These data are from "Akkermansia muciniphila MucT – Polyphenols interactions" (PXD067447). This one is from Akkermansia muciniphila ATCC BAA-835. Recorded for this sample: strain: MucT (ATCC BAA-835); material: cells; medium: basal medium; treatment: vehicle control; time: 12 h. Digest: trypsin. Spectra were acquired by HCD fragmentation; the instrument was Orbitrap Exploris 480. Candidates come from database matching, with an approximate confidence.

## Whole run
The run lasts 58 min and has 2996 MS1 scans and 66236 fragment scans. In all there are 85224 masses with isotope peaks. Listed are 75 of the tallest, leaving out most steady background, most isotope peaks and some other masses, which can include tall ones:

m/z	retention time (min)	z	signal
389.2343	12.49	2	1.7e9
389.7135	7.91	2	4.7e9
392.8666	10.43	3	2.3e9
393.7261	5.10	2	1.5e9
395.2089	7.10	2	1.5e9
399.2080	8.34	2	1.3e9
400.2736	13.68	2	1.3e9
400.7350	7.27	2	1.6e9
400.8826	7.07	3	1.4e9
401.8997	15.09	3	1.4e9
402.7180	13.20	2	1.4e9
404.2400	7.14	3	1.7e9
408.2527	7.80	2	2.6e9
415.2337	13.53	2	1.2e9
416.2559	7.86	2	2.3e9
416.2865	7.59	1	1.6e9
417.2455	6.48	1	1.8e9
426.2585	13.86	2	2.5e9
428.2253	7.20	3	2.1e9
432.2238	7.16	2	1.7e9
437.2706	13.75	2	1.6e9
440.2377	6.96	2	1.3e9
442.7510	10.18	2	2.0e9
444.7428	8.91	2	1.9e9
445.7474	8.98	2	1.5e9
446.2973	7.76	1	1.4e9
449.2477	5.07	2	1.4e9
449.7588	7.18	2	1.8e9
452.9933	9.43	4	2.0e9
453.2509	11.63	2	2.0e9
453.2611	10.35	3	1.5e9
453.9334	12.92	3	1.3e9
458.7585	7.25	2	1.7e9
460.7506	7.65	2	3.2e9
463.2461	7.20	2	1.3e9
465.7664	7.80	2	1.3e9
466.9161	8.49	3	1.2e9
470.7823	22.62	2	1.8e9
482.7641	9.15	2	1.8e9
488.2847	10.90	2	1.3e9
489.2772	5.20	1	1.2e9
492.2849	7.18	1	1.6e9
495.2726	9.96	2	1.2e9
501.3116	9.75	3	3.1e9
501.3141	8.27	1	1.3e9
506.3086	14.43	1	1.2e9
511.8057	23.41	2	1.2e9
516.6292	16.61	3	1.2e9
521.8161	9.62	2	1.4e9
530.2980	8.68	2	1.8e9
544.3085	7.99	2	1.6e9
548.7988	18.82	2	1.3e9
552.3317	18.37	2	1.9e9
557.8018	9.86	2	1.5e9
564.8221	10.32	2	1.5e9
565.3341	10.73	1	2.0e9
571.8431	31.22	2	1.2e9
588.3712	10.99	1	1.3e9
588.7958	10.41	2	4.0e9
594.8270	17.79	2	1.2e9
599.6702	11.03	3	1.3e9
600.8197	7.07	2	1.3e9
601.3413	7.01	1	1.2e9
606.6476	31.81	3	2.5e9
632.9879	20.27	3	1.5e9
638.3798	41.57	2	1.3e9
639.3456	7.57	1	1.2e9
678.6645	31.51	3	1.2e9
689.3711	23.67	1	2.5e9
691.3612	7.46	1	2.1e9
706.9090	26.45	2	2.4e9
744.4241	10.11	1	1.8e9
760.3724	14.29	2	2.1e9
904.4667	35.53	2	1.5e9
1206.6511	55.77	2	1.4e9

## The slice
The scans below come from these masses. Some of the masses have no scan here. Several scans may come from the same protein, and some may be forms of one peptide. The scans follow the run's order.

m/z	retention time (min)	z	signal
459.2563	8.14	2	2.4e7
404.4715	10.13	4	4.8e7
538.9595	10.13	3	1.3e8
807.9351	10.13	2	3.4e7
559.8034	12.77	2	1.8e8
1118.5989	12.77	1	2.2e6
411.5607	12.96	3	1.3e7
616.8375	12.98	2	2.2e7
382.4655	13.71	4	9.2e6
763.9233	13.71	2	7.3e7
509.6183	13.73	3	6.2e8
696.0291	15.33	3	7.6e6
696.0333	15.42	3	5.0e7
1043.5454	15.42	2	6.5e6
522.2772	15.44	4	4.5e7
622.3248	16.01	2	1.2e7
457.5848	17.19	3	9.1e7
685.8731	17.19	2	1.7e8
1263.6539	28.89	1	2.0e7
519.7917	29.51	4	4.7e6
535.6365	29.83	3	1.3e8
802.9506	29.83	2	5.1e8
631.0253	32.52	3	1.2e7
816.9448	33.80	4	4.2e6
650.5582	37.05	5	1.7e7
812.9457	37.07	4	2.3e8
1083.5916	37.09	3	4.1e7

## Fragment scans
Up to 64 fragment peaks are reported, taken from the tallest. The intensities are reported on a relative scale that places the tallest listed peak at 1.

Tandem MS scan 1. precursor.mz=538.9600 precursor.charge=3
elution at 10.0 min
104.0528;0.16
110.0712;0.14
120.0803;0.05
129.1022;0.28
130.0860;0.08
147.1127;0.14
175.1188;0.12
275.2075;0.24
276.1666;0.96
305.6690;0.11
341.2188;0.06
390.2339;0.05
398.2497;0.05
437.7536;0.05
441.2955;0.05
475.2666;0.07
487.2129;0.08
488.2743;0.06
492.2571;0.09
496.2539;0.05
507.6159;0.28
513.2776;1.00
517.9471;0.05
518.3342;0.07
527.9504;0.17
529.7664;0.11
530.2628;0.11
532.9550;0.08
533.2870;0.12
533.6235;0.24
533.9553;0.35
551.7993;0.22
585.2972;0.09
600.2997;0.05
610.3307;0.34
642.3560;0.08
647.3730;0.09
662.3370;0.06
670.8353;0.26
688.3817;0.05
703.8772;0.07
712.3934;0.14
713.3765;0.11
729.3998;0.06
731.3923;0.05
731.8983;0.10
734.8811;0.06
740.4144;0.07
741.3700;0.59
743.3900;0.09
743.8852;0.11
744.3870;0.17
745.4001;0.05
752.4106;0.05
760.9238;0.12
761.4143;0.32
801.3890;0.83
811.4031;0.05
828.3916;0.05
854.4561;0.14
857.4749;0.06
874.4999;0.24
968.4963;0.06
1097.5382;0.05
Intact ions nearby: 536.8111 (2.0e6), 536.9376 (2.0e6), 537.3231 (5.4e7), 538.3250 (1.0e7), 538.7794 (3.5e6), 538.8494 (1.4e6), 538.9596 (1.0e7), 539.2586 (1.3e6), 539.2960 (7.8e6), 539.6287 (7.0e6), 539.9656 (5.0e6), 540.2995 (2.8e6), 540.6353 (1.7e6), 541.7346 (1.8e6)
Peak annotations: [(147.1127, "y1 +K"), (275.2075, "y2 +K"), (390.2339, "y3 +D"), (518.3342, "y4 +K"), (647.3730, "y5 +E"), (761.4143, "y6 +N"), (874.4999, "y7 +L"), (437.7536, "y7^2+"), (551.7993, "y9^2+ +PM"), (398.2497, "b3 +RLQ"), (513.2776, "b4 +D"), (610.3307, "b5 +P"), (305.6690, "b5^2+"), (741.3700, "b6 +M"), (854.4561, "b7 +L"), (968.4963, "b8 +N"), (1097.5382, "b9 +E"), (670.8353, "b11^2+ +KD"), (734.8811, "b12^2+ +K"), (129.1022, "y1-H2O"), (130.0860, "y1-NH3"), (744.3870, "y6-NH3"), (857.4749, "y7-NH3"), (496.2539, "b4-NH3"), (713.3765, "a6"), (532.9550, "prec-H2O^3+"), (533.2870, "prec-NH3^3+"), (487.2129, "internal NEKD"), (104.0528, "immonium M")]
Interpretation: RLQDPMLNEKDKK (very high, 99%)
Protein: Outer membrane chaperone Skp (OmpH) (Amuc_0405, B2UND1)

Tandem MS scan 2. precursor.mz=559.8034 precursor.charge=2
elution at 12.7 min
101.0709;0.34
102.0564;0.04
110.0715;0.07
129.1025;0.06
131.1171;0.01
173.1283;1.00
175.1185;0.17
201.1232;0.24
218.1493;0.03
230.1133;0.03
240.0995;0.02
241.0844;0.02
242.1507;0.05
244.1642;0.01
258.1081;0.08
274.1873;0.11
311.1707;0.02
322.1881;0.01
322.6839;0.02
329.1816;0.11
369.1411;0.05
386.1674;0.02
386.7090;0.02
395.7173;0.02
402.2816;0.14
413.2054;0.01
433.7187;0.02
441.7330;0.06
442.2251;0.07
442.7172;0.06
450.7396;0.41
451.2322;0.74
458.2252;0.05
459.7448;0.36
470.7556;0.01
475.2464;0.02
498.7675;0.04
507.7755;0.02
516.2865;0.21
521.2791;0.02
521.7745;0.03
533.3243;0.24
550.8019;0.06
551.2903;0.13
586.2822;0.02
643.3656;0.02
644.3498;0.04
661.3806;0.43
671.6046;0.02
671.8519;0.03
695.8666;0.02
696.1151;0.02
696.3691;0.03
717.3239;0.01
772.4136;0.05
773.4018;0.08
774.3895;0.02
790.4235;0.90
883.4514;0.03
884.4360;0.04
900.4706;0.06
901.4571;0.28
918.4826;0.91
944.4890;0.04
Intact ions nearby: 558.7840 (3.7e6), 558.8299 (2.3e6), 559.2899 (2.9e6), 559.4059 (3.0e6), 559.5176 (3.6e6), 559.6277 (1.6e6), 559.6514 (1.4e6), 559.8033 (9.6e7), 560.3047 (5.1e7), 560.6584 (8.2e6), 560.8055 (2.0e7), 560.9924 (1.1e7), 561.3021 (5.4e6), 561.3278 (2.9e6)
Peak annotations: [(175.1185, "y1 +R"), (274.1873, "y2 +V"), (402.2816, "y3 +K"), (533.3243, "y4 +M"), (661.3806, "y5 +Q"), (790.4235, "y6 +E"), (395.7173, "y6^2+"), (918.4826, "y7 +Q"), (459.7448, "y7^2+"), (516.2865, "y8^2+ +L"), (201.1232, "b2 +SL"), (329.1816, "b3 +Q"), (458.2252, "b4 +E"), (586.2822, "b5 +Q"), (717.3239, "b6 +M"), (944.4890, "b8 +KV"), (644.3498, "y5-NH3"), (322.6839, "y5-NH3^2+"), (772.4136, "y6-H2O"), (773.4018, "y6-NH3"), (386.7090, "y6-H2O^2+"), (900.4706, "y7-H2O"), (901.4571, "y7-NH3"), (450.7396, "y7-H2O^2+"), (451.2322, "y7-NH3^2+"), (507.7755, "y8-NH3^2+"), (311.1707, "b3-H2O"), (173.1283, "a2"), (550.8019, "prec-H2O^2+"), (551.2903, "prec-NH3^2+"), (230.1133, "internal QE-CO"), (240.0995, "internal QE-H2O"), (242.1507, "internal LQ"), (258.1081, "internal QE"), (386.1674, "internal QEQ"), (101.0709, "immonium Q"), (102.0564, "immonium E")]
Interpretation: SLQEQMKVR (very high, 99%)
Protein: Outer membrane chaperone Skp (OmpH) (Amuc_0405, B2UND1)

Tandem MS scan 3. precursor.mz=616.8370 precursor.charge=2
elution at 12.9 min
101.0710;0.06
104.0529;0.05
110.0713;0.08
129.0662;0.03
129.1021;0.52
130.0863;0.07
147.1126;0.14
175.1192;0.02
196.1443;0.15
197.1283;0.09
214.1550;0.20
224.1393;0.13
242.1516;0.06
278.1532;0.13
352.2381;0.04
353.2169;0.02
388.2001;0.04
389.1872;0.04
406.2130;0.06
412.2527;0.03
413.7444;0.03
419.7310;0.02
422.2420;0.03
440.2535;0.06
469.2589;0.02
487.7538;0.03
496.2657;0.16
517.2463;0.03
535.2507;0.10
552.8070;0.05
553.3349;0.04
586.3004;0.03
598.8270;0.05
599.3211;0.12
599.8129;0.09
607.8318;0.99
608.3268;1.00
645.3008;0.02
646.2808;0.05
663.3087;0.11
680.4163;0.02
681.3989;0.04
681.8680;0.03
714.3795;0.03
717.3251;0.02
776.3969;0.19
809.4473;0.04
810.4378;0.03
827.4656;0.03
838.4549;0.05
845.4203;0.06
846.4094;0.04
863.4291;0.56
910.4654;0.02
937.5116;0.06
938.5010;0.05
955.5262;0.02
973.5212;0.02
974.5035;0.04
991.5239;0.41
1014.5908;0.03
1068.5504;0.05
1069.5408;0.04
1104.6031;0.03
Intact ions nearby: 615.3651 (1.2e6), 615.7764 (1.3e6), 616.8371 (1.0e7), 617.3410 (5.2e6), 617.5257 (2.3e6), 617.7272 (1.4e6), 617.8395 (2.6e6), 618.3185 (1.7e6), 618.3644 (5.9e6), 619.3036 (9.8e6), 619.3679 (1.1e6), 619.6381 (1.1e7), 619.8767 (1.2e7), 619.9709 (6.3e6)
Peak annotations: [(147.1126, "y1 +K"), (278.1532, "y2 +M"), (406.2130, "y3 +Q"), (535.2507, "y4 +E"), (663.3087, "y5 +Q"), (776.3969, "y6 +L"), (863.4291, "y7 +S"), (991.5239, "y8 +K"), (496.2657, "y8^2+"), (1104.6031, "y9 +L"), (552.8070, "y9^2+"), (242.1516, "b2 +QL"), (827.4656, "b7"), (955.5262, "b8 +Q"), (129.1021, "y1-H2O"), (130.0863, "y1-NH3"), (388.2001, "y3-H2O"), (389.1872, "y3-NH3"), (517.2463, "y4-H2O"), (645.3008, "y5-H2O"), (646.2808, "y5-NH3"), (845.4203, "y7-H2O"), (846.4094, "y7-NH3"), (973.5212, "y8-H2O"), (974.5035, "y8-NH3"), (487.7538, "y8-NH3^2+"), (224.1393, "b2-H2O"), (352.2381, "b3-H2O"), (353.2169, "b3-NH3"), (440.2535, "b4-NH3"), (553.3349, "b5-NH3"), (680.4163, "b6-H2O"), (681.3989, "b6-NH3"), (809.4473, "b7-H2O"), (810.4378, "b7-NH3"), (937.5116, "b8-H2O"), (938.5010, "b8-NH3"), (469.2589, "b8-H2O^2+"), (1068.5504, "b9-H2O"), (1069.5408, "b9-NH3"), (101.0710, "a1"), (214.1550, "a2"), (607.8318, "prec-H2O^2+"), (608.3268, "prec-NH3^2+"), (104.0529, "immonium M")]
Interpretation: QLKSLQEQMK (very high, 99%)
Protein: Outer membrane chaperone Skp (OmpH) (Amuc_0405, B2UND1)

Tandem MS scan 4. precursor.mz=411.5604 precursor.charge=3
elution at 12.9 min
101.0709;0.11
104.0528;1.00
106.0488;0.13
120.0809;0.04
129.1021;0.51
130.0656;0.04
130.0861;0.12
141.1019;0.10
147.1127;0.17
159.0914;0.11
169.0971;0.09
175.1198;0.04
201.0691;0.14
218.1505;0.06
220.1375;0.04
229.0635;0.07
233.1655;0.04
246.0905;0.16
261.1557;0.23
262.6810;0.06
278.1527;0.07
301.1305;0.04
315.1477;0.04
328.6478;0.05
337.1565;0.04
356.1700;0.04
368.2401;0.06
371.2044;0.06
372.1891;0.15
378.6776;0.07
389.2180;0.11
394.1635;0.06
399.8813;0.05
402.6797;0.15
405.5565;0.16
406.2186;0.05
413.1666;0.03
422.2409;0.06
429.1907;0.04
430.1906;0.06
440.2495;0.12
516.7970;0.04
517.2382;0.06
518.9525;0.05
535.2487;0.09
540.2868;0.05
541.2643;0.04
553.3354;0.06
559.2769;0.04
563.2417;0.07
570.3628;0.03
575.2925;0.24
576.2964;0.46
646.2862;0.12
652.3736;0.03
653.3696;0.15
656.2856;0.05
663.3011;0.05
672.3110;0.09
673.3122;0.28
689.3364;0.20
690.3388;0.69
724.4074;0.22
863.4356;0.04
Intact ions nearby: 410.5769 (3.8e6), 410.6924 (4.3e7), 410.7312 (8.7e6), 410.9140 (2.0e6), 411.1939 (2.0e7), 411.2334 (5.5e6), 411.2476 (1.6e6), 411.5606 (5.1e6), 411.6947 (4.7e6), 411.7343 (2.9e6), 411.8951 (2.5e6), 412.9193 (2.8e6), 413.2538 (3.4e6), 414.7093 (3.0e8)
Same neutral mass as scan 3, at another charge and at about the same time. The peaks in common include that scan's y1, y2, y3, y4, y5 and y7.
Peak annotations: [(147.1127, "y1 +K"), (278.1527, "y2 +M"), (406.2186, "y3 +Q"), (535.2487, "y4 +E"), (663.3011, "y5 +Q"), (863.4356, "y7 +SL"), (570.3628, "b5"), (129.1021, "y1-H2O"), (130.0861, "y1-NH3"), (517.2382, "y4-H2O"), (646.2862, "y5-NH3"), (440.2495, "b4-NH3"), (220.1375, "b4-H2O^2+"), (553.3354, "b5-NH3"), (101.0709, "a1"), (405.5565, "prec-H2O^3+"), (104.0528, "immonium M")]
Interpretation: QLKSLQEQMK (very high, 99%)
Protein: Outer membrane chaperone Skp (OmpH) (Amuc_0405, B2UND1)

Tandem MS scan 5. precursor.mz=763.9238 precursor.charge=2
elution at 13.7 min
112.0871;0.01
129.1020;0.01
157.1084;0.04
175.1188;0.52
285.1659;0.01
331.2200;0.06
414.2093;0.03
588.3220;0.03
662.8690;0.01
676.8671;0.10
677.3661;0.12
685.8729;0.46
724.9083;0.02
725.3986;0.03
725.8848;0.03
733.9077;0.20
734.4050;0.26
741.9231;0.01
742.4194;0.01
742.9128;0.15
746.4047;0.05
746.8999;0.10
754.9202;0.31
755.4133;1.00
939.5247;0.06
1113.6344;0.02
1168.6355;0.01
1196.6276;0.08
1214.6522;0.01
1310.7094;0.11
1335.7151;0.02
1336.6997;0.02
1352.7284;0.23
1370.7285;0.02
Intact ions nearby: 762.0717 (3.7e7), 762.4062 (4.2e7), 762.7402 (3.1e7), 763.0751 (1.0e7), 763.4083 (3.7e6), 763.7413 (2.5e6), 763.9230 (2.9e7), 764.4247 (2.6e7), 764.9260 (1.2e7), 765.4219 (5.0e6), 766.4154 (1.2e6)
Peak annotations: [(175.1188, "y1 +R"), (331.2200, "y2 +R"), (588.3220, "y4 +QE"), (1113.6344, "y9"), (1370.7285, "y11 +QE"), (685.8729, "y11^2+"), (285.1659, "b2 +RQ"), (414.2093, "b3 +E"), (939.5247, "b8"), (1196.6276, "b10 +QE"), (1352.7284, "b11 +R"), (676.8671, "b11^2+"), (157.1084, "y1-H2O"), (1168.6355, "a10"), (754.9202, "prec-H2O^2+"), (755.4133, "prec-NH3^2+"), (112.0871, "immonium R-NH3"), (677.3661, "b11^2+ M+1")]
Interpretation: RQEVIALEQERR (very high, 99%)
Protein: Outer membrane chaperone Skp (OmpH) (Amuc_0405, B2UND1)

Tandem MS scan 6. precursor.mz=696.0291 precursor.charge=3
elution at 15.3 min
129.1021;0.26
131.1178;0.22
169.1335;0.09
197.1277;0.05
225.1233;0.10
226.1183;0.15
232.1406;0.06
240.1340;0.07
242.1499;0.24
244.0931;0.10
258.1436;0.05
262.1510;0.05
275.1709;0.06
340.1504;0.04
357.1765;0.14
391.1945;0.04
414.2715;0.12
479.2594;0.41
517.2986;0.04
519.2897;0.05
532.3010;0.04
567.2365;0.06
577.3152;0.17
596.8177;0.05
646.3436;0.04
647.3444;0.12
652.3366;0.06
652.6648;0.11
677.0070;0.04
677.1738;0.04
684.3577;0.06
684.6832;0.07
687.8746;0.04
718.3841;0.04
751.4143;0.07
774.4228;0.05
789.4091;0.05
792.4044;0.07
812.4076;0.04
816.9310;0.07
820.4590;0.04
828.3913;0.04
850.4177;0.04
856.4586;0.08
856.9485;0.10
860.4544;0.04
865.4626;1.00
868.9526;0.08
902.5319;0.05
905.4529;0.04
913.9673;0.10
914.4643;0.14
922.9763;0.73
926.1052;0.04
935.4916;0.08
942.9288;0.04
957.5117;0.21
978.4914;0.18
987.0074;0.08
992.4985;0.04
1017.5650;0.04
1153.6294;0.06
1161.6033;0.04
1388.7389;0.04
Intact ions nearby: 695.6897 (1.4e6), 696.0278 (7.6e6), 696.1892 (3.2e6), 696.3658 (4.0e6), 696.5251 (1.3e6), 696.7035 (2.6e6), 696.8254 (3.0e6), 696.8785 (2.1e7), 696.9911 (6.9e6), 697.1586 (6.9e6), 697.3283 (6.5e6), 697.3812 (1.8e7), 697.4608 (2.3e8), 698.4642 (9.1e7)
Peak annotations: [(275.1709, "y2 +QK"), (517.2986, "y4 +LE"), (646.3436, "y5 +E"), (902.5319, "y7 +KK"), (1017.5650, "y8 +D"), (1388.7389, "y11 +NEK"), (751.4143, "y12^2+ +L"), (816.9310, "y13^2+ +M"), (865.4626, "y14^2+ +P"), (922.9763, "y15^2+ +D"), (987.0074, "y16^2+ +Q"), (242.1499, "b2 +LQ"), (357.1765, "b3 +D"), (812.4076, "b7"), (129.1021, "y1-H2O"), (258.1436, "y2-NH3"), (856.4586, "y14-H2O^2+"), (856.9485, "y14-NH3^2+"), (913.9673, "y15-H2O^2+"), (914.4643, "y15-NH3^2+"), (978.4914, "y16-NH3^2+"), (225.1233, "b2-NH3"), (340.1504, "b3-NH3"), (244.0931, "internal QD")]
Interpretation: LQDPMLNEKDKKELEQK (high, 90%)
Protein: Outer membrane chaperone Skp (OmpH) (Amuc_0405, B2UND1)

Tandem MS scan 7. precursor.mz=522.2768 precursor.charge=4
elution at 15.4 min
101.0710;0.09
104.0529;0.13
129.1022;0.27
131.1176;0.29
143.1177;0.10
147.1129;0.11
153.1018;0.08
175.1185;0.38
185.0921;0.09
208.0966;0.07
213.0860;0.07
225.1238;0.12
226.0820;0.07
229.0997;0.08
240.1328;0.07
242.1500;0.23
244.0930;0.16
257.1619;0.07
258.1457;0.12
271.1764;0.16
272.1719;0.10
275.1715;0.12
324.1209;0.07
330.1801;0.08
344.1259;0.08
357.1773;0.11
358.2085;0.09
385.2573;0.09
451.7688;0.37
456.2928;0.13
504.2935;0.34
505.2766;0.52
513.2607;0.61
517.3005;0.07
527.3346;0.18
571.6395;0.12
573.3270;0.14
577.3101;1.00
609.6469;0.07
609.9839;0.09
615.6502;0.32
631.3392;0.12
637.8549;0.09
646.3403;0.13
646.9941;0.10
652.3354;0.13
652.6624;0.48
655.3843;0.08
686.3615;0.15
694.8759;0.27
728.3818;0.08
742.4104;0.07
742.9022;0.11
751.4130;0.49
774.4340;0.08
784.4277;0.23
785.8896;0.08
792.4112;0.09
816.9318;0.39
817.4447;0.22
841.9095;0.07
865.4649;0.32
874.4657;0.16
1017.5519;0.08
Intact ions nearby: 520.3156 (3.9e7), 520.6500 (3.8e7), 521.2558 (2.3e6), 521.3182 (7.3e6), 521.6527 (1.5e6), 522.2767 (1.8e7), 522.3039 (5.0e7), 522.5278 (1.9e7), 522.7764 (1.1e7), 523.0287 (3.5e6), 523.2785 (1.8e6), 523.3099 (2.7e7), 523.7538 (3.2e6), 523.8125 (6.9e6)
The same neutral mass as scan 6, in a different charge state and at about the same time. The peaks in common include that scan's b3, y2, y4, y5, y8, y12^2+, y13^2+ and y14^2+.
Peak annotations: [(147.1129, "y1 +K"), (275.1715, "y2 +Q"), (517.3005, "y4 +LE"), (646.3403, "y5 +E"), (774.4340, "y6 +K"), (451.7688, "y7^2+ +K"), (1017.5519, "y8 +D"), (573.3270, "y9^2+ +K"), (637.8549, "y10^2+ +E"), (694.8759, "y11^2+ +N"), (751.4130, "y12^2+ +L"), (816.9318, "y13^2+ +M"), (865.4649, "y14^2+ +P"), (577.3101, "y14^3+"), (615.6502, "y15^3+ +D"), (242.1500, "b2 +LQ"), (357.1773, "b3 +D"), (129.1022, "y1-H2O"), (257.1619, "y2-H2O"), (258.1457, "y2-NH3"), (686.3615, "y11-NH3^2+"), (742.4104, "y12-H2O^2+"), (742.9022, "y12-NH3^2+"), (225.1238, "b2-NH3"), (185.0921, "internal DP-CO"), (213.0860, "internal DP"), (229.0997, "internal PM"), (244.0930, "internal QD"), (344.1259, "internal DPM"), (101.0710, "immonium Q"), (104.0529, "immonium M")]
Interpretation: LQDPMLNEKDKKELEQK (very high, 99%)
Protein: Outer membrane chaperone Skp (OmpH) (Amuc_0405, B2UND1)
Another precursor seems to contribute: QMEQAALPR (2+), giving y1 175.1185, y2 272.1719, y3 385.2573, y4 456.2928, y6 655.3843, y7 784.4277

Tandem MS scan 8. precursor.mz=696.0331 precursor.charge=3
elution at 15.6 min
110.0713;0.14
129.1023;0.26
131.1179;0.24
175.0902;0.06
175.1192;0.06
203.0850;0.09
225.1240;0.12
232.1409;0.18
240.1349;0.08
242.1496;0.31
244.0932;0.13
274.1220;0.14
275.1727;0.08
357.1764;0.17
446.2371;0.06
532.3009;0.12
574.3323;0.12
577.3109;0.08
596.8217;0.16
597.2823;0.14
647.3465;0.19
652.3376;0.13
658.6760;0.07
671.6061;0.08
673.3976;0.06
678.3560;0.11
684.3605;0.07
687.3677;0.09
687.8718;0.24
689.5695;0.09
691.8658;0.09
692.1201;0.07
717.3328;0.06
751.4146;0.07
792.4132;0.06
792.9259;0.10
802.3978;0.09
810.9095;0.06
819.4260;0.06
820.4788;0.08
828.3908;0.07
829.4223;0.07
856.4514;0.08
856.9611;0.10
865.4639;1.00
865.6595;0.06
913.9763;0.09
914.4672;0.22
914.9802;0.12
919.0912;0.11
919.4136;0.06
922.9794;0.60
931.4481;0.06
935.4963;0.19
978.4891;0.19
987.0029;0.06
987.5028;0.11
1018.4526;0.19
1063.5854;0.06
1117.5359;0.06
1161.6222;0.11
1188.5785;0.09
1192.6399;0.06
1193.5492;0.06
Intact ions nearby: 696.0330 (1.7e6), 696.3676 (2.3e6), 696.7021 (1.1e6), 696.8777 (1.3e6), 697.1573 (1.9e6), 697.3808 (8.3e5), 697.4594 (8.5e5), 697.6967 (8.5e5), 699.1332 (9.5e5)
Same neutral mass as scan 7, in a different charge state and at about the same time. Shared peaks include scan 7's b2, b3, y2, y12^2+, y14^2+ and y14^3+.
Peak annotations: [(275.1727, "y2 +QK"), (751.4146, "y12^2+"), (865.4639, "y14^2+ +PM"), (577.3109, "y14^3+"), (922.9794, "y15^2+ +D"), (987.0029, "y16^2+ +Q"), (242.1496, "b2 +LQ"), (357.1764, "b3 +D"), (129.1023, "y1-H2O"), (856.4514, "y14-H2O^2+"), (913.9763, "y15-H2O^2+"), (914.4672, "y15-NH3^2+"), (978.4891, "y16-NH3^2+"), (225.1240, "b2-NH3"), (987.5028, "y16^2+ M+1")]
Interpretation: LQDPMLNEKDKKELEQK (high, 90%)
Protein: Outer membrane chaperone Skp (OmpH) (Amuc_0405, B2UND1)
Another precursor seems to contribute: VTEKDFVKVDGR (2+), giving y1 175.1192, y2 232.1409, y4 446.2371, y5 574.3323, y6 673.3976, b7 819.4260, y8 935.4963, y9 1063.5854, b10 1161.6222, y10 1192.6399

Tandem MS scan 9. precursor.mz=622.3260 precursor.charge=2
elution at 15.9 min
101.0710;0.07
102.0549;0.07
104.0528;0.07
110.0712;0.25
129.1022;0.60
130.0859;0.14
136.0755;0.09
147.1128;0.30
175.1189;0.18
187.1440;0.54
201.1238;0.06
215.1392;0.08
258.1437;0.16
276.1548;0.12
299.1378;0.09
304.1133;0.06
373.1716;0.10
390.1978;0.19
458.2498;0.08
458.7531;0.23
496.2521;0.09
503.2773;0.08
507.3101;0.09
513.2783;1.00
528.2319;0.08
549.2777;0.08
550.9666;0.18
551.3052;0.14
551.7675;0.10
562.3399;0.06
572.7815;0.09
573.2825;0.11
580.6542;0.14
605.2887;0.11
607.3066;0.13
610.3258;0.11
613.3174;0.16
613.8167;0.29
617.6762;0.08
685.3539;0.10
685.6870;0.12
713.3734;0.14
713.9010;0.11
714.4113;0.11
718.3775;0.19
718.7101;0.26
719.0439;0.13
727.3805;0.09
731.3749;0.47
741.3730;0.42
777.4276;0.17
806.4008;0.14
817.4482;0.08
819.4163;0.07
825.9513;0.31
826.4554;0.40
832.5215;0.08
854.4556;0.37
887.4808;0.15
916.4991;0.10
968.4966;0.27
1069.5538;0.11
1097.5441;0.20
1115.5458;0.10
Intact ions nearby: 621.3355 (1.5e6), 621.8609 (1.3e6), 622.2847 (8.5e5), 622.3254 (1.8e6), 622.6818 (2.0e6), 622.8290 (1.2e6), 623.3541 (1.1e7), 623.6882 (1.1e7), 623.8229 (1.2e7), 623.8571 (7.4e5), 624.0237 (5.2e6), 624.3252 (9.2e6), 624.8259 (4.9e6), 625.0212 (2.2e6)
Against scan 1, the neutral mass is about 371.22 Da lighter. Recurring here: that scan's b4, b5, b6, b7, b8, b9 and y1. Moved by the same mass, divided by the ion's charge: that scan's b12^2+ to 549.2777 (b9^2+ here), y5 to 276.1548 (y2 here), y6 to 390.1978 (y3 here), y7 to 503.2773 (y4 here).
Peak annotations: [(147.1128, "y1 +K"), (276.1548, "y2 +E"), (390.1978, "y3 +N"), (503.2773, "y4 +L"), (731.3749, "y6 +PM"), (513.2783, "b4"), (610.3258, "b5 +P"), (741.3730, "b6 +M"), (854.4556, "b7 +L"), (968.4966, "b8 +N"), (1097.5441, "b9 +E"), (549.2777, "b9^2+"), (129.1022, "y1-H2O"), (130.0859, "y1-NH3"), (258.1437, "y2-H2O"), (373.1716, "y3-NH3"), (496.2521, "b4-NH3"), (713.3734, "a6"), (826.4554, "a7"), (613.3174, "prec-H2O^2+"), (613.8167, "prec-NH3^2+"), (101.0710, "immonium Q"), (102.0549, "immonium E"), (104.0528, "immonium M")]
Interpretation: RLQDPMLNEK (very high, 99%)
Protein: Outer membrane chaperone Skp (OmpH) (Amuc_0405, B2UND1)

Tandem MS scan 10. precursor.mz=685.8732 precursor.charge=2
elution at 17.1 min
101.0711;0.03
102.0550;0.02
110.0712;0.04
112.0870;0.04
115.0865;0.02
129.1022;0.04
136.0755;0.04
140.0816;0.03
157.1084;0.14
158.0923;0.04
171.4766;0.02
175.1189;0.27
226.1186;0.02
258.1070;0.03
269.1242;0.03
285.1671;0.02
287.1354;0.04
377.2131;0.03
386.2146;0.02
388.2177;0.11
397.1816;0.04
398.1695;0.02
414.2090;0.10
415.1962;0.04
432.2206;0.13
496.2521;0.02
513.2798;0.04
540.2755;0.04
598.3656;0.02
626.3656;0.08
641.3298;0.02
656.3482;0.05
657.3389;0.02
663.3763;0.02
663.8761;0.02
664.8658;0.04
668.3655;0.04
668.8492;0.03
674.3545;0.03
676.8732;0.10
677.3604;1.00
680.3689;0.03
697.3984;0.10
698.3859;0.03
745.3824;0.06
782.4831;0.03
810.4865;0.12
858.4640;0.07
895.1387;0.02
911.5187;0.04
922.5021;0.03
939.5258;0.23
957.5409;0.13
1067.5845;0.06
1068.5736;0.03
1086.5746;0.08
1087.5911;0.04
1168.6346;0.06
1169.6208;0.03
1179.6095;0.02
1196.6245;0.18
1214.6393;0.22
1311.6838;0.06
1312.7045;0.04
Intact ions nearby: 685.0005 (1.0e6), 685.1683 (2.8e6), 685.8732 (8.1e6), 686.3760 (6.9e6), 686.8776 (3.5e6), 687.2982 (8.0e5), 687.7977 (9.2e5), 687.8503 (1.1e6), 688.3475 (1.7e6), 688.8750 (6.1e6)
Compared with scan 5, the neutral mass is about 156.10 Da lighter. Shared peaks include scan 5's b2, b3, b8, b10 and y1. Moved by the same mass: that scan's y4 to 432.2206 (y3 here), y9 to 957.5409 (y8 here), y11 to 1214.6393 (y10 here).
Peak annotations: [(175.1189, "y1 +R"), (432.2206, "y3 +QE"), (674.3545, "y5 +LE"), (745.3824, "y6 +A"), (858.4640, "y7 +I"), (957.5409, "y8 +V"), (1086.5746, "y9 +E"), (1214.6393, "y10 +Q"), (285.1671, "b2 +RQ"), (414.2090, "b3 +E"), (513.2798, "b4 +V"), (626.3656, "b5 +I"), (697.3984, "b6 +A"), (810.4865, "b7 +L"), (939.5258, "b8 +E"), (1067.5845, "b9 +Q"), (1196.6245, "b10 +E"), (157.1084, "y1-H2O"), (158.0923, "y1-NH3"), (287.1354, "y2-NH3"), (415.1962, "y3-NH3"), (1068.5736, "y9-H2O"), (397.1816, "b3-NH3"), (496.2521, "b4-NH3"), (680.3689, "b6-NH3"), (922.5021, "b8-NH3"), (1179.6095, "b10-NH3"), (386.2146, "a3"), (598.3656, "a5"), (782.4831, "a7"), (1168.6346, "a10"), (676.8732, "prec-H2O^2+"), (677.3604, "prec-NH3^2+"), (258.1070, "internal QE"), (101.0711, "immonium Q"), (102.0550, "immonium E"), (112.0870, "immonium R-NH3")]
Interpretation: RQEVIALEQER (very high, 99%)
Protein: Outer membrane chaperone Skp (OmpH) (Amuc_0405, B2UND1)

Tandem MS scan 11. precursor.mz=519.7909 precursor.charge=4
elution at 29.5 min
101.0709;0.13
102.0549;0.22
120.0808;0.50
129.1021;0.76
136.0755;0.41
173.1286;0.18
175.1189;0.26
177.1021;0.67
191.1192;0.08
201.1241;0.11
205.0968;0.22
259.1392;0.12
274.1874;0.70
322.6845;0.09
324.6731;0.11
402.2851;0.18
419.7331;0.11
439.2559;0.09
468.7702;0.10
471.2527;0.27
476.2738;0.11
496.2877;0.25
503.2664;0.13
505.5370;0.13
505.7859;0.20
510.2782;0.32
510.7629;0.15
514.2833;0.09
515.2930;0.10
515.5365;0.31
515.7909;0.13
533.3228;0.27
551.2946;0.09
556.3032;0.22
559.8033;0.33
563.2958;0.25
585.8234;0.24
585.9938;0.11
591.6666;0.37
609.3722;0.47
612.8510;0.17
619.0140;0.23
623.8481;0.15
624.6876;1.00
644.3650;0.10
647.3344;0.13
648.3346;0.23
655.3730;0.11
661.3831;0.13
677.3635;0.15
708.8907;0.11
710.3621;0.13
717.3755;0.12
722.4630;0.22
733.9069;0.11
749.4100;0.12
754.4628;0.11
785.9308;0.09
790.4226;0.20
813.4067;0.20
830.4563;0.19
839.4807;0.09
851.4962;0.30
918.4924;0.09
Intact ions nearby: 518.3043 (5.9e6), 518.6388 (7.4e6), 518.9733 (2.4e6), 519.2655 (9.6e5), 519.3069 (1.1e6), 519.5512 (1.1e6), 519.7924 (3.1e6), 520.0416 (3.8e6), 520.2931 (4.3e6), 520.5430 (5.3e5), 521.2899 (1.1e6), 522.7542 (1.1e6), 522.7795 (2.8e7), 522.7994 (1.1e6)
Compared with scan 2, this peptide measures about 957.54 Da heavier. Recurring here: scan 2's y1, y2, y3, y4, y5, y6 and y7.
Peak annotations: [(175.1189, "y1 +R"), (274.1874, "y2 +V"), (402.2851, "y3 +K"), (533.3228, "y4 +M"), (661.3831, "y5 +Q"), (790.4226, "y6 +E"), (918.4924, "y7 +Q"), (559.8033, "y9^2+ +SL"), (623.8481, "y10^2+ +K"), (591.6666, "y14^3+"), (624.6876, "y15^3+ +V"), (468.7702, "y15^4+"), (505.5370, "y16^4+ +F"), (205.0968, "b2 +GF"), (717.3755, "b6"), (830.4563, "b7 +L"), (322.6845, "y5-NH3^2+"), (551.2946, "y9-NH3^2+"), (514.2833, "b9-H2O^2+"), (177.1021, "a2"), (515.2930, "prec-H2O^4+"), (515.5365, "prec-NH3^4+"), (173.1286, "internal SL-CO"), (201.1241, "internal SL"), (101.0709, "immonium Q"), (102.0549, "immonium E"), (120.0808, "immonium F"), (505.7859, "y16^4+ M+1"), (515.7909, "prec-NH3^4+ M+1")]
Interpretation: GFVERQLKSLQEQMKVR (very high, 99%)
Protein: Outer membrane chaperone Skp (OmpH) (Amuc_0405, B2UND1)

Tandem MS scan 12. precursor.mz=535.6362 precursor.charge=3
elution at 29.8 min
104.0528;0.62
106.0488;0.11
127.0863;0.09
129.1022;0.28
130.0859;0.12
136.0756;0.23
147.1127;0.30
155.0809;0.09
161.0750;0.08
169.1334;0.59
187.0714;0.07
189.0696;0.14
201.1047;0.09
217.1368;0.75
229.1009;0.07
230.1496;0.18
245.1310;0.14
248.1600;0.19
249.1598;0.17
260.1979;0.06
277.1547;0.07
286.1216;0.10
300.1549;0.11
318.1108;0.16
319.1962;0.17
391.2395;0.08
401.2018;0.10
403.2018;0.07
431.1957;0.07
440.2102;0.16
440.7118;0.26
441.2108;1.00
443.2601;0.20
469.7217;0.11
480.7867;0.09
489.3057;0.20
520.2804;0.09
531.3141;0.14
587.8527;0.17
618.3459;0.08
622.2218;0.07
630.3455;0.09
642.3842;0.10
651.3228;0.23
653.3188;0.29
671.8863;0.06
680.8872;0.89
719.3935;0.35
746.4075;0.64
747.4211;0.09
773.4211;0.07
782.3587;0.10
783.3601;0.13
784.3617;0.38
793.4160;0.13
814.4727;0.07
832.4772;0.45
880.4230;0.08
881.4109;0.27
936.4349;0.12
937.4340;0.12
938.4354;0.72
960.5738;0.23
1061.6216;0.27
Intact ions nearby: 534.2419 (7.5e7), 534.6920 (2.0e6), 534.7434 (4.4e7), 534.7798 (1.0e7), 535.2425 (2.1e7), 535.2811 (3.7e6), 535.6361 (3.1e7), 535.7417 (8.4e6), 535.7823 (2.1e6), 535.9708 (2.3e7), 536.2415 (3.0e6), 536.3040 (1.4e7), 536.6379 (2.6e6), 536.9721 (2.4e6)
Peak annotations: [(147.1127, "y1 +K"), (248.1600, "y2 +T"), (319.1962, "y3 +A"), (489.3057, "y5 +GI"), (618.3459, "y6 +E"), (719.3935, "y7 +T"), (832.4772, "y8 +I"), (960.5738, "y9 +K"), (480.7867, "y9^2+"), (1061.6216, "y10 +T"), (531.3141, "y10^2+"), (587.8527, "y11^2+ +I"), (680.8872, "y13^2+ +GE"), (746.4075, "y14^2+ +M"), (245.1310, "b2 +IM"), (431.1957, "b4 +GE"), (773.4211, "b7 +ITK"), (129.1022, "y1-H2O"), (130.0859, "y1-NH3"), (230.1496, "y2-H2O"), (814.4727, "y8-H2O"), (671.8863, "y13-H2O^2+"), (217.1368, "a2"), (403.2018, "a4"), (187.0714, "internal GE"), (300.1549, "internal GEI"), (318.1108, "internal MGE"), (401.2018, "internal GEIT"), (104.0528, "immonium M")]
Interpretation: IMGEITKITEGIATK (very high, 99%)
Protein: Outer membrane chaperone Skp (OmpH) (Amuc_0405, B2UND1)
Another precursor seems to contribute: MGPMMEMIK (2+), giving b2 189.0696, y2 260.1979, b3 286.1216, y3 391.2395, y4 520.2804, y5 651.3228, y6 782.3587, y8 936.4349

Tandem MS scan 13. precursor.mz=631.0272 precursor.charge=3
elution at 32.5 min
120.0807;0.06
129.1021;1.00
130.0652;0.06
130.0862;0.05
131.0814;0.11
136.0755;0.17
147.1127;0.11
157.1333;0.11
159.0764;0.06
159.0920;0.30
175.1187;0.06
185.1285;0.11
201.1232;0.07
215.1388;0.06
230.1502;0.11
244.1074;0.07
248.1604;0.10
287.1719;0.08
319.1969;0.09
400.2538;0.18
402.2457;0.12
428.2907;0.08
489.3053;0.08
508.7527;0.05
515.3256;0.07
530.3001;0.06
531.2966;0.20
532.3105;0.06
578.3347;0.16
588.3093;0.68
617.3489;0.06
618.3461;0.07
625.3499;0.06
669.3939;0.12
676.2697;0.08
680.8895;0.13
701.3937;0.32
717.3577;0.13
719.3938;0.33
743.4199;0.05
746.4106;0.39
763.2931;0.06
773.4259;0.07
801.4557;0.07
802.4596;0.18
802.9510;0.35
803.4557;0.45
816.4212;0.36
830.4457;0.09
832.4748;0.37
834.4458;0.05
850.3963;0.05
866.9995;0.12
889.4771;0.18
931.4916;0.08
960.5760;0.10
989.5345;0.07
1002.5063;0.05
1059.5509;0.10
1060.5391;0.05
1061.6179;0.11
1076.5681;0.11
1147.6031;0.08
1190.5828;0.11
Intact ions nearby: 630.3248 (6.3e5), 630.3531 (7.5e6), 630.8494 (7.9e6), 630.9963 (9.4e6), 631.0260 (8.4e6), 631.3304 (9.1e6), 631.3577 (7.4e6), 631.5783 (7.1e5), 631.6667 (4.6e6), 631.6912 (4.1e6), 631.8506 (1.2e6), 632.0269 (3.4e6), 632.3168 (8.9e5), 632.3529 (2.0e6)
Against scan 12, the neutral mass is about 286.17 Da heavier. Shared peaks include that scan's y5, y6, y7, y8, y9, y10, y13^2+ and y14^2+. Moved by the same mass: scan 12's b2 to 531.2966 (b5 here), b4 to 717.3577 (b7 here).
Peak annotations: [(147.1127, "y1 +K"), (248.1604, "y2 +T"), (319.1969, "y3 +A"), (489.3053, "y5 +GI"), (618.3461, "y6 +E"), (719.3938, "y7 +T"), (832.4748, "y8 +I"), (960.5760, "y9 +K"), (1061.6179, "y10 +T"), (680.8895, "y13^2+ +GEI"), (746.4106, "y14^2+ +M"), (802.9510, "y15^2+ +I"), (866.9995, "y16^2+ +K"), (578.3347, "y16^3+"), (159.0764, "b2 +SA"), (287.1719, "b3 +K"), (400.2538, "b4 +I"), (531.2966, "b5 +M"), (717.3577, "b7 +GE"), (830.4457, "b8 +I"), (931.4916, "b9 +T"), (530.3001, "b10^2+ +K"), (129.1021, "y1-H2O"), (130.0862, "y1-NH3"), (230.1502, "y2-H2O"), (131.0814, "a2"), (625.3499, "prec-NH3^3+"), (157.1333, "internal IA-CO"), (185.1285, "internal IA"), (215.1388, "internal IT"), (803.4557, "y15^2+ M+1")]
Interpretation: SAKIMGEITKITEGIATK (very high, 99%)
Protein: Outer membrane chaperone Skp (OmpH) (Amuc_0405, B2UND1)
Another precursor seems to contribute: KSIVSPGYGWDLGELNR (3+), giving y1 175.1187, y3 402.2457, y5 588.3093, b7 669.3939, y6 701.3937, y7 816.4212, b9 889.4771, y8 1002.5063, b11 1190.5828

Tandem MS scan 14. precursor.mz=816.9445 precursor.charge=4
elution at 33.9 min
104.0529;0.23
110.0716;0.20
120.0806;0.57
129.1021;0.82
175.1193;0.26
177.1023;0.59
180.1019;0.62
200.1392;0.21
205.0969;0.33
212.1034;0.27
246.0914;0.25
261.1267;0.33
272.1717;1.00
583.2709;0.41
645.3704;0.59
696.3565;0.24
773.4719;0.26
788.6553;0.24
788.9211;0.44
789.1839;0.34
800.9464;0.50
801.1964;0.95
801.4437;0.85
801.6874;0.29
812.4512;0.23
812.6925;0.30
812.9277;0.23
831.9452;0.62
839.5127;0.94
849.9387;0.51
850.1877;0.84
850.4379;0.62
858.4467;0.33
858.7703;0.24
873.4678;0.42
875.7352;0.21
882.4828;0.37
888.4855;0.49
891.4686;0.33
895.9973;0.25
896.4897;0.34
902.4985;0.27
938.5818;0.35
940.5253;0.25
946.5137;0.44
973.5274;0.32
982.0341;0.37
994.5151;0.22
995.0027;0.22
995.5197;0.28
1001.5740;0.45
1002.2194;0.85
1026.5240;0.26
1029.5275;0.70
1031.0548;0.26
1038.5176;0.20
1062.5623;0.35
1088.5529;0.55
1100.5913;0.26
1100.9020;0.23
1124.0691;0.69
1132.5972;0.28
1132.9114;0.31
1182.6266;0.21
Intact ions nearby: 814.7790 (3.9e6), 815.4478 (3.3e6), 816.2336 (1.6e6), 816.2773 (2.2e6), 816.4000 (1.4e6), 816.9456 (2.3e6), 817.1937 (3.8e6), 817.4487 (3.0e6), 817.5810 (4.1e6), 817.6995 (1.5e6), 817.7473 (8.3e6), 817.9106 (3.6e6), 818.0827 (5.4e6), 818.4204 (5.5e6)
Peak annotations: [(175.1193, "y1 +R"), (645.3704, "y6"), (773.4719, "y7 +K"), (888.4855, "y8 +D"), (1001.5740, "y9 +L"), (831.9452, "y15^2+"), (895.9973, "y16^2+ +K"), (946.5137, "y17^2+ +T"), (982.0341, "y18^2+ +A"), (1002.2194, "y28^3+"), (261.1267, "b2 +IM(ox)"), (902.4985, "b8"), (1132.5972, "b10 +TE"), (1026.5240, "b19^2+"), (973.5274, "y18-NH3^2+"), (1124.0691, "b21-NH3^2+"), (800.9464, "prec-CH4SO^4+"), (812.4512, "prec-H2O^4+"), (812.6925, "prec-NH3^4+"), (104.0529, "immonium M"), (801.1964, "prec-CH4SO^4+ M+1"), (801.4437, "prec-CH4SO^4+ M+2"), (801.6874, "prec-CH4SO^4+ M+3")]
Interpretation: IM(ox)GEITKITEGIATKGNYDLVLDKSAQALR (high, 90%)
Protein: Outer membrane chaperone Skp (OmpH) (Amuc_0405, B2UND1)

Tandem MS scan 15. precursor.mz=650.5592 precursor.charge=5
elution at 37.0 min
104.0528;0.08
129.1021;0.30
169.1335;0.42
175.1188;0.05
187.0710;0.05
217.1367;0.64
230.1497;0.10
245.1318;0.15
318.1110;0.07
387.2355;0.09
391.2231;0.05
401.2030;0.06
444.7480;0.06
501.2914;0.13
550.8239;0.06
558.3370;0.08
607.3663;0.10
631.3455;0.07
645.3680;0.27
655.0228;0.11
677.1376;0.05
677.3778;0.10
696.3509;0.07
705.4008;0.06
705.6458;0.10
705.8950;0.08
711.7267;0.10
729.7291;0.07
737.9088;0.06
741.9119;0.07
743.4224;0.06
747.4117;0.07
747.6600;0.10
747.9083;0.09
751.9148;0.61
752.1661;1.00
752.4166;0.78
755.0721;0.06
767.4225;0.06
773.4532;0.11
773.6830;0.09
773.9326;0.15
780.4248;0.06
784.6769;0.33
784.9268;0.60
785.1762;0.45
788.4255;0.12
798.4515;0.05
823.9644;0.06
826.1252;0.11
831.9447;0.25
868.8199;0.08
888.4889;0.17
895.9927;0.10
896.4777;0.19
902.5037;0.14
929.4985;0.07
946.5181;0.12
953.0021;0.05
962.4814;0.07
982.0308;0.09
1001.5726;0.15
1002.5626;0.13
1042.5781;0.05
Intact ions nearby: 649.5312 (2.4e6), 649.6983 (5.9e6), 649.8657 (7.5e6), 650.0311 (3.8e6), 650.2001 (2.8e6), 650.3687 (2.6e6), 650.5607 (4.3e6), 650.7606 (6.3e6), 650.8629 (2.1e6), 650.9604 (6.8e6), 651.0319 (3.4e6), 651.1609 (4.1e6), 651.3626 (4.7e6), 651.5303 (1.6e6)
Compared with scan 14, this peptide measures about 15.99 Da lighter. The peaks in common include that scan's y1, y6, y8, y9, y15^2+, y16^2+, y17^2+ and y18^2+. Shifted by that mass: scan 14's b2 to 245.1318.
Peak annotations: [(175.1188, "y1 +R"), (558.3370, "y5"), (645.3680, "y6 +S"), (387.2355, "y7^2+ +K"), (888.4889, "y8 +D"), (444.7480, "y8^2+"), (1001.5726, "y9 +L"), (501.2914, "y9^2+"), (550.8239, "y10^2+ +V"), (607.3663, "y11^2+ +L"), (831.9447, "y15^2+"), (895.9927, "y16^2+ +K"), (946.5181, "y17^2+ +T"), (631.3455, "y17^3+"), (982.0308, "y18^2+ +A"), (655.0228, "y18^3+"), (711.7267, "y20^3+ +GI"), (788.4255, "y22^3+ +TE"), (826.1252, "y23^3+ +I"), (902.5037, "y25^3+ +TK"), (245.1318, "b2 +IM"), (217.1367, "a2"), (318.1110, "internal MGE"), (401.2030, "internal GEIT"), (104.0528, "immonium M")]
Interpretation: IMGEITKITEGIATKGNYDLVLDKSAQALR (very high, 99%)
Protein: Outer membrane chaperone Skp (OmpH) (Amuc_0405, B2UND1)

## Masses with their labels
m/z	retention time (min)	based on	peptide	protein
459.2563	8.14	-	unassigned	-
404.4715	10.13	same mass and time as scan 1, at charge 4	RLQDPMLNEKDKK	Outer membrane chaperone Skp (OmpH) (B2UND1)
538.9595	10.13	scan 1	RLQDPMLNEKDKK	Outer membrane chaperone Skp (OmpH) (B2UND1)
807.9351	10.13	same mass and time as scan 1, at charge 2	RLQDPMLNEKDKK	Outer membrane chaperone Skp (OmpH) (B2UND1)
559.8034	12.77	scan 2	SLQEQMKVR	Outer membrane chaperone Skp (OmpH) (B2UND1)
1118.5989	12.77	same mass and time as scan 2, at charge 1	SLQEQMKVR	Outer membrane chaperone Skp (OmpH) (B2UND1)
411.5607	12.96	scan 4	QLKSLQEQMK	Outer membrane chaperone Skp (OmpH) (B2UND1)
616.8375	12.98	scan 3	QLKSLQEQMK	Outer membrane chaperone Skp (OmpH) (B2UND1)
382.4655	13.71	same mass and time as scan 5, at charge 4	RQEVIALEQERR	Outer membrane chaperone Skp (OmpH) (B2UND1)
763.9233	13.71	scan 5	RQEVIALEQERR	Outer membrane chaperone Skp (OmpH) (B2UND1)
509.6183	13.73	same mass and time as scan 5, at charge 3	RQEVIALEQERR	Outer membrane chaperone Skp (OmpH) (B2UND1)
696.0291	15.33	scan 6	LQDPMLNEKDKKELEQK	Outer membrane chaperone Skp (OmpH) (B2UND1)
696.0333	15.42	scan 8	LQDPMLNEKDKKELEQK	Outer membrane chaperone Skp (OmpH) (B2UND1)
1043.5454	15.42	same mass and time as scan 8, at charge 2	LQDPMLNEKDKKELEQK	Outer membrane chaperone Skp (OmpH) (B2UND1)
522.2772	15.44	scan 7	LQDPMLNEKDKKELEQK	Outer membrane chaperone Skp (OmpH) (B2UND1)
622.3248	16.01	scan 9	RLQDPMLNEK	Outer membrane chaperone Skp (OmpH) (B2UND1)
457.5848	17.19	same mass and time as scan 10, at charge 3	RQEVIALEQER	Outer membrane chaperone Skp (OmpH) (B2UND1)
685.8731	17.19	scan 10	RQEVIALEQER	Outer membrane chaperone Skp (OmpH) (B2UND1)
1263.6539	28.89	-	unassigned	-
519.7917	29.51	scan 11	GFVERQLKSLQEQMKVR	Outer membrane chaperone Skp (OmpH) (B2UND1)
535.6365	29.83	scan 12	IMGEITKITEGIATK	Outer membrane chaperone Skp (OmpH) (B2UND1)
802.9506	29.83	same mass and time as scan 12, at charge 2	IMGEITKITEGIATK	Outer membrane chaperone Skp (OmpH) (B2UND1)
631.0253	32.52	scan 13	SAKIMGEITKITEGIATK	Outer membrane chaperone Skp (OmpH) (B2UND1)
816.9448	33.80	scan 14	IM(ox)GEITKITEGIATKGNYDLVLDKSAQALR	Outer membrane chaperone Skp (OmpH) (B2UND1)
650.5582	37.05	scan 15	IMGEITKITEGIATKGNYDLVLDKSAQALR	Outer membrane chaperone Skp (OmpH) (B2UND1)
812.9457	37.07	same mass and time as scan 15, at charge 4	IMGEITKITEGIATKGNYDLVLDKSAQALR	Outer membrane chaperone Skp (OmpH) (B2UND1)
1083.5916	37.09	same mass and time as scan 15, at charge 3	IMGEITKITEGIATKGNYDLVLDKSAQALR	Outer membrane chaperone Skp (OmpH) (B2UND1)

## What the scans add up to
- Scans 1, 2, 3, 4, 5, 6, 7, 8, 9, 10, 11, 12, 13, 14 and 15: 11 peptides of Outer membrane chaperone Skp (OmpH) (Amuc_0405, B2UND1). These scans cover residues 79-96 and 101-162 of its 211 residues.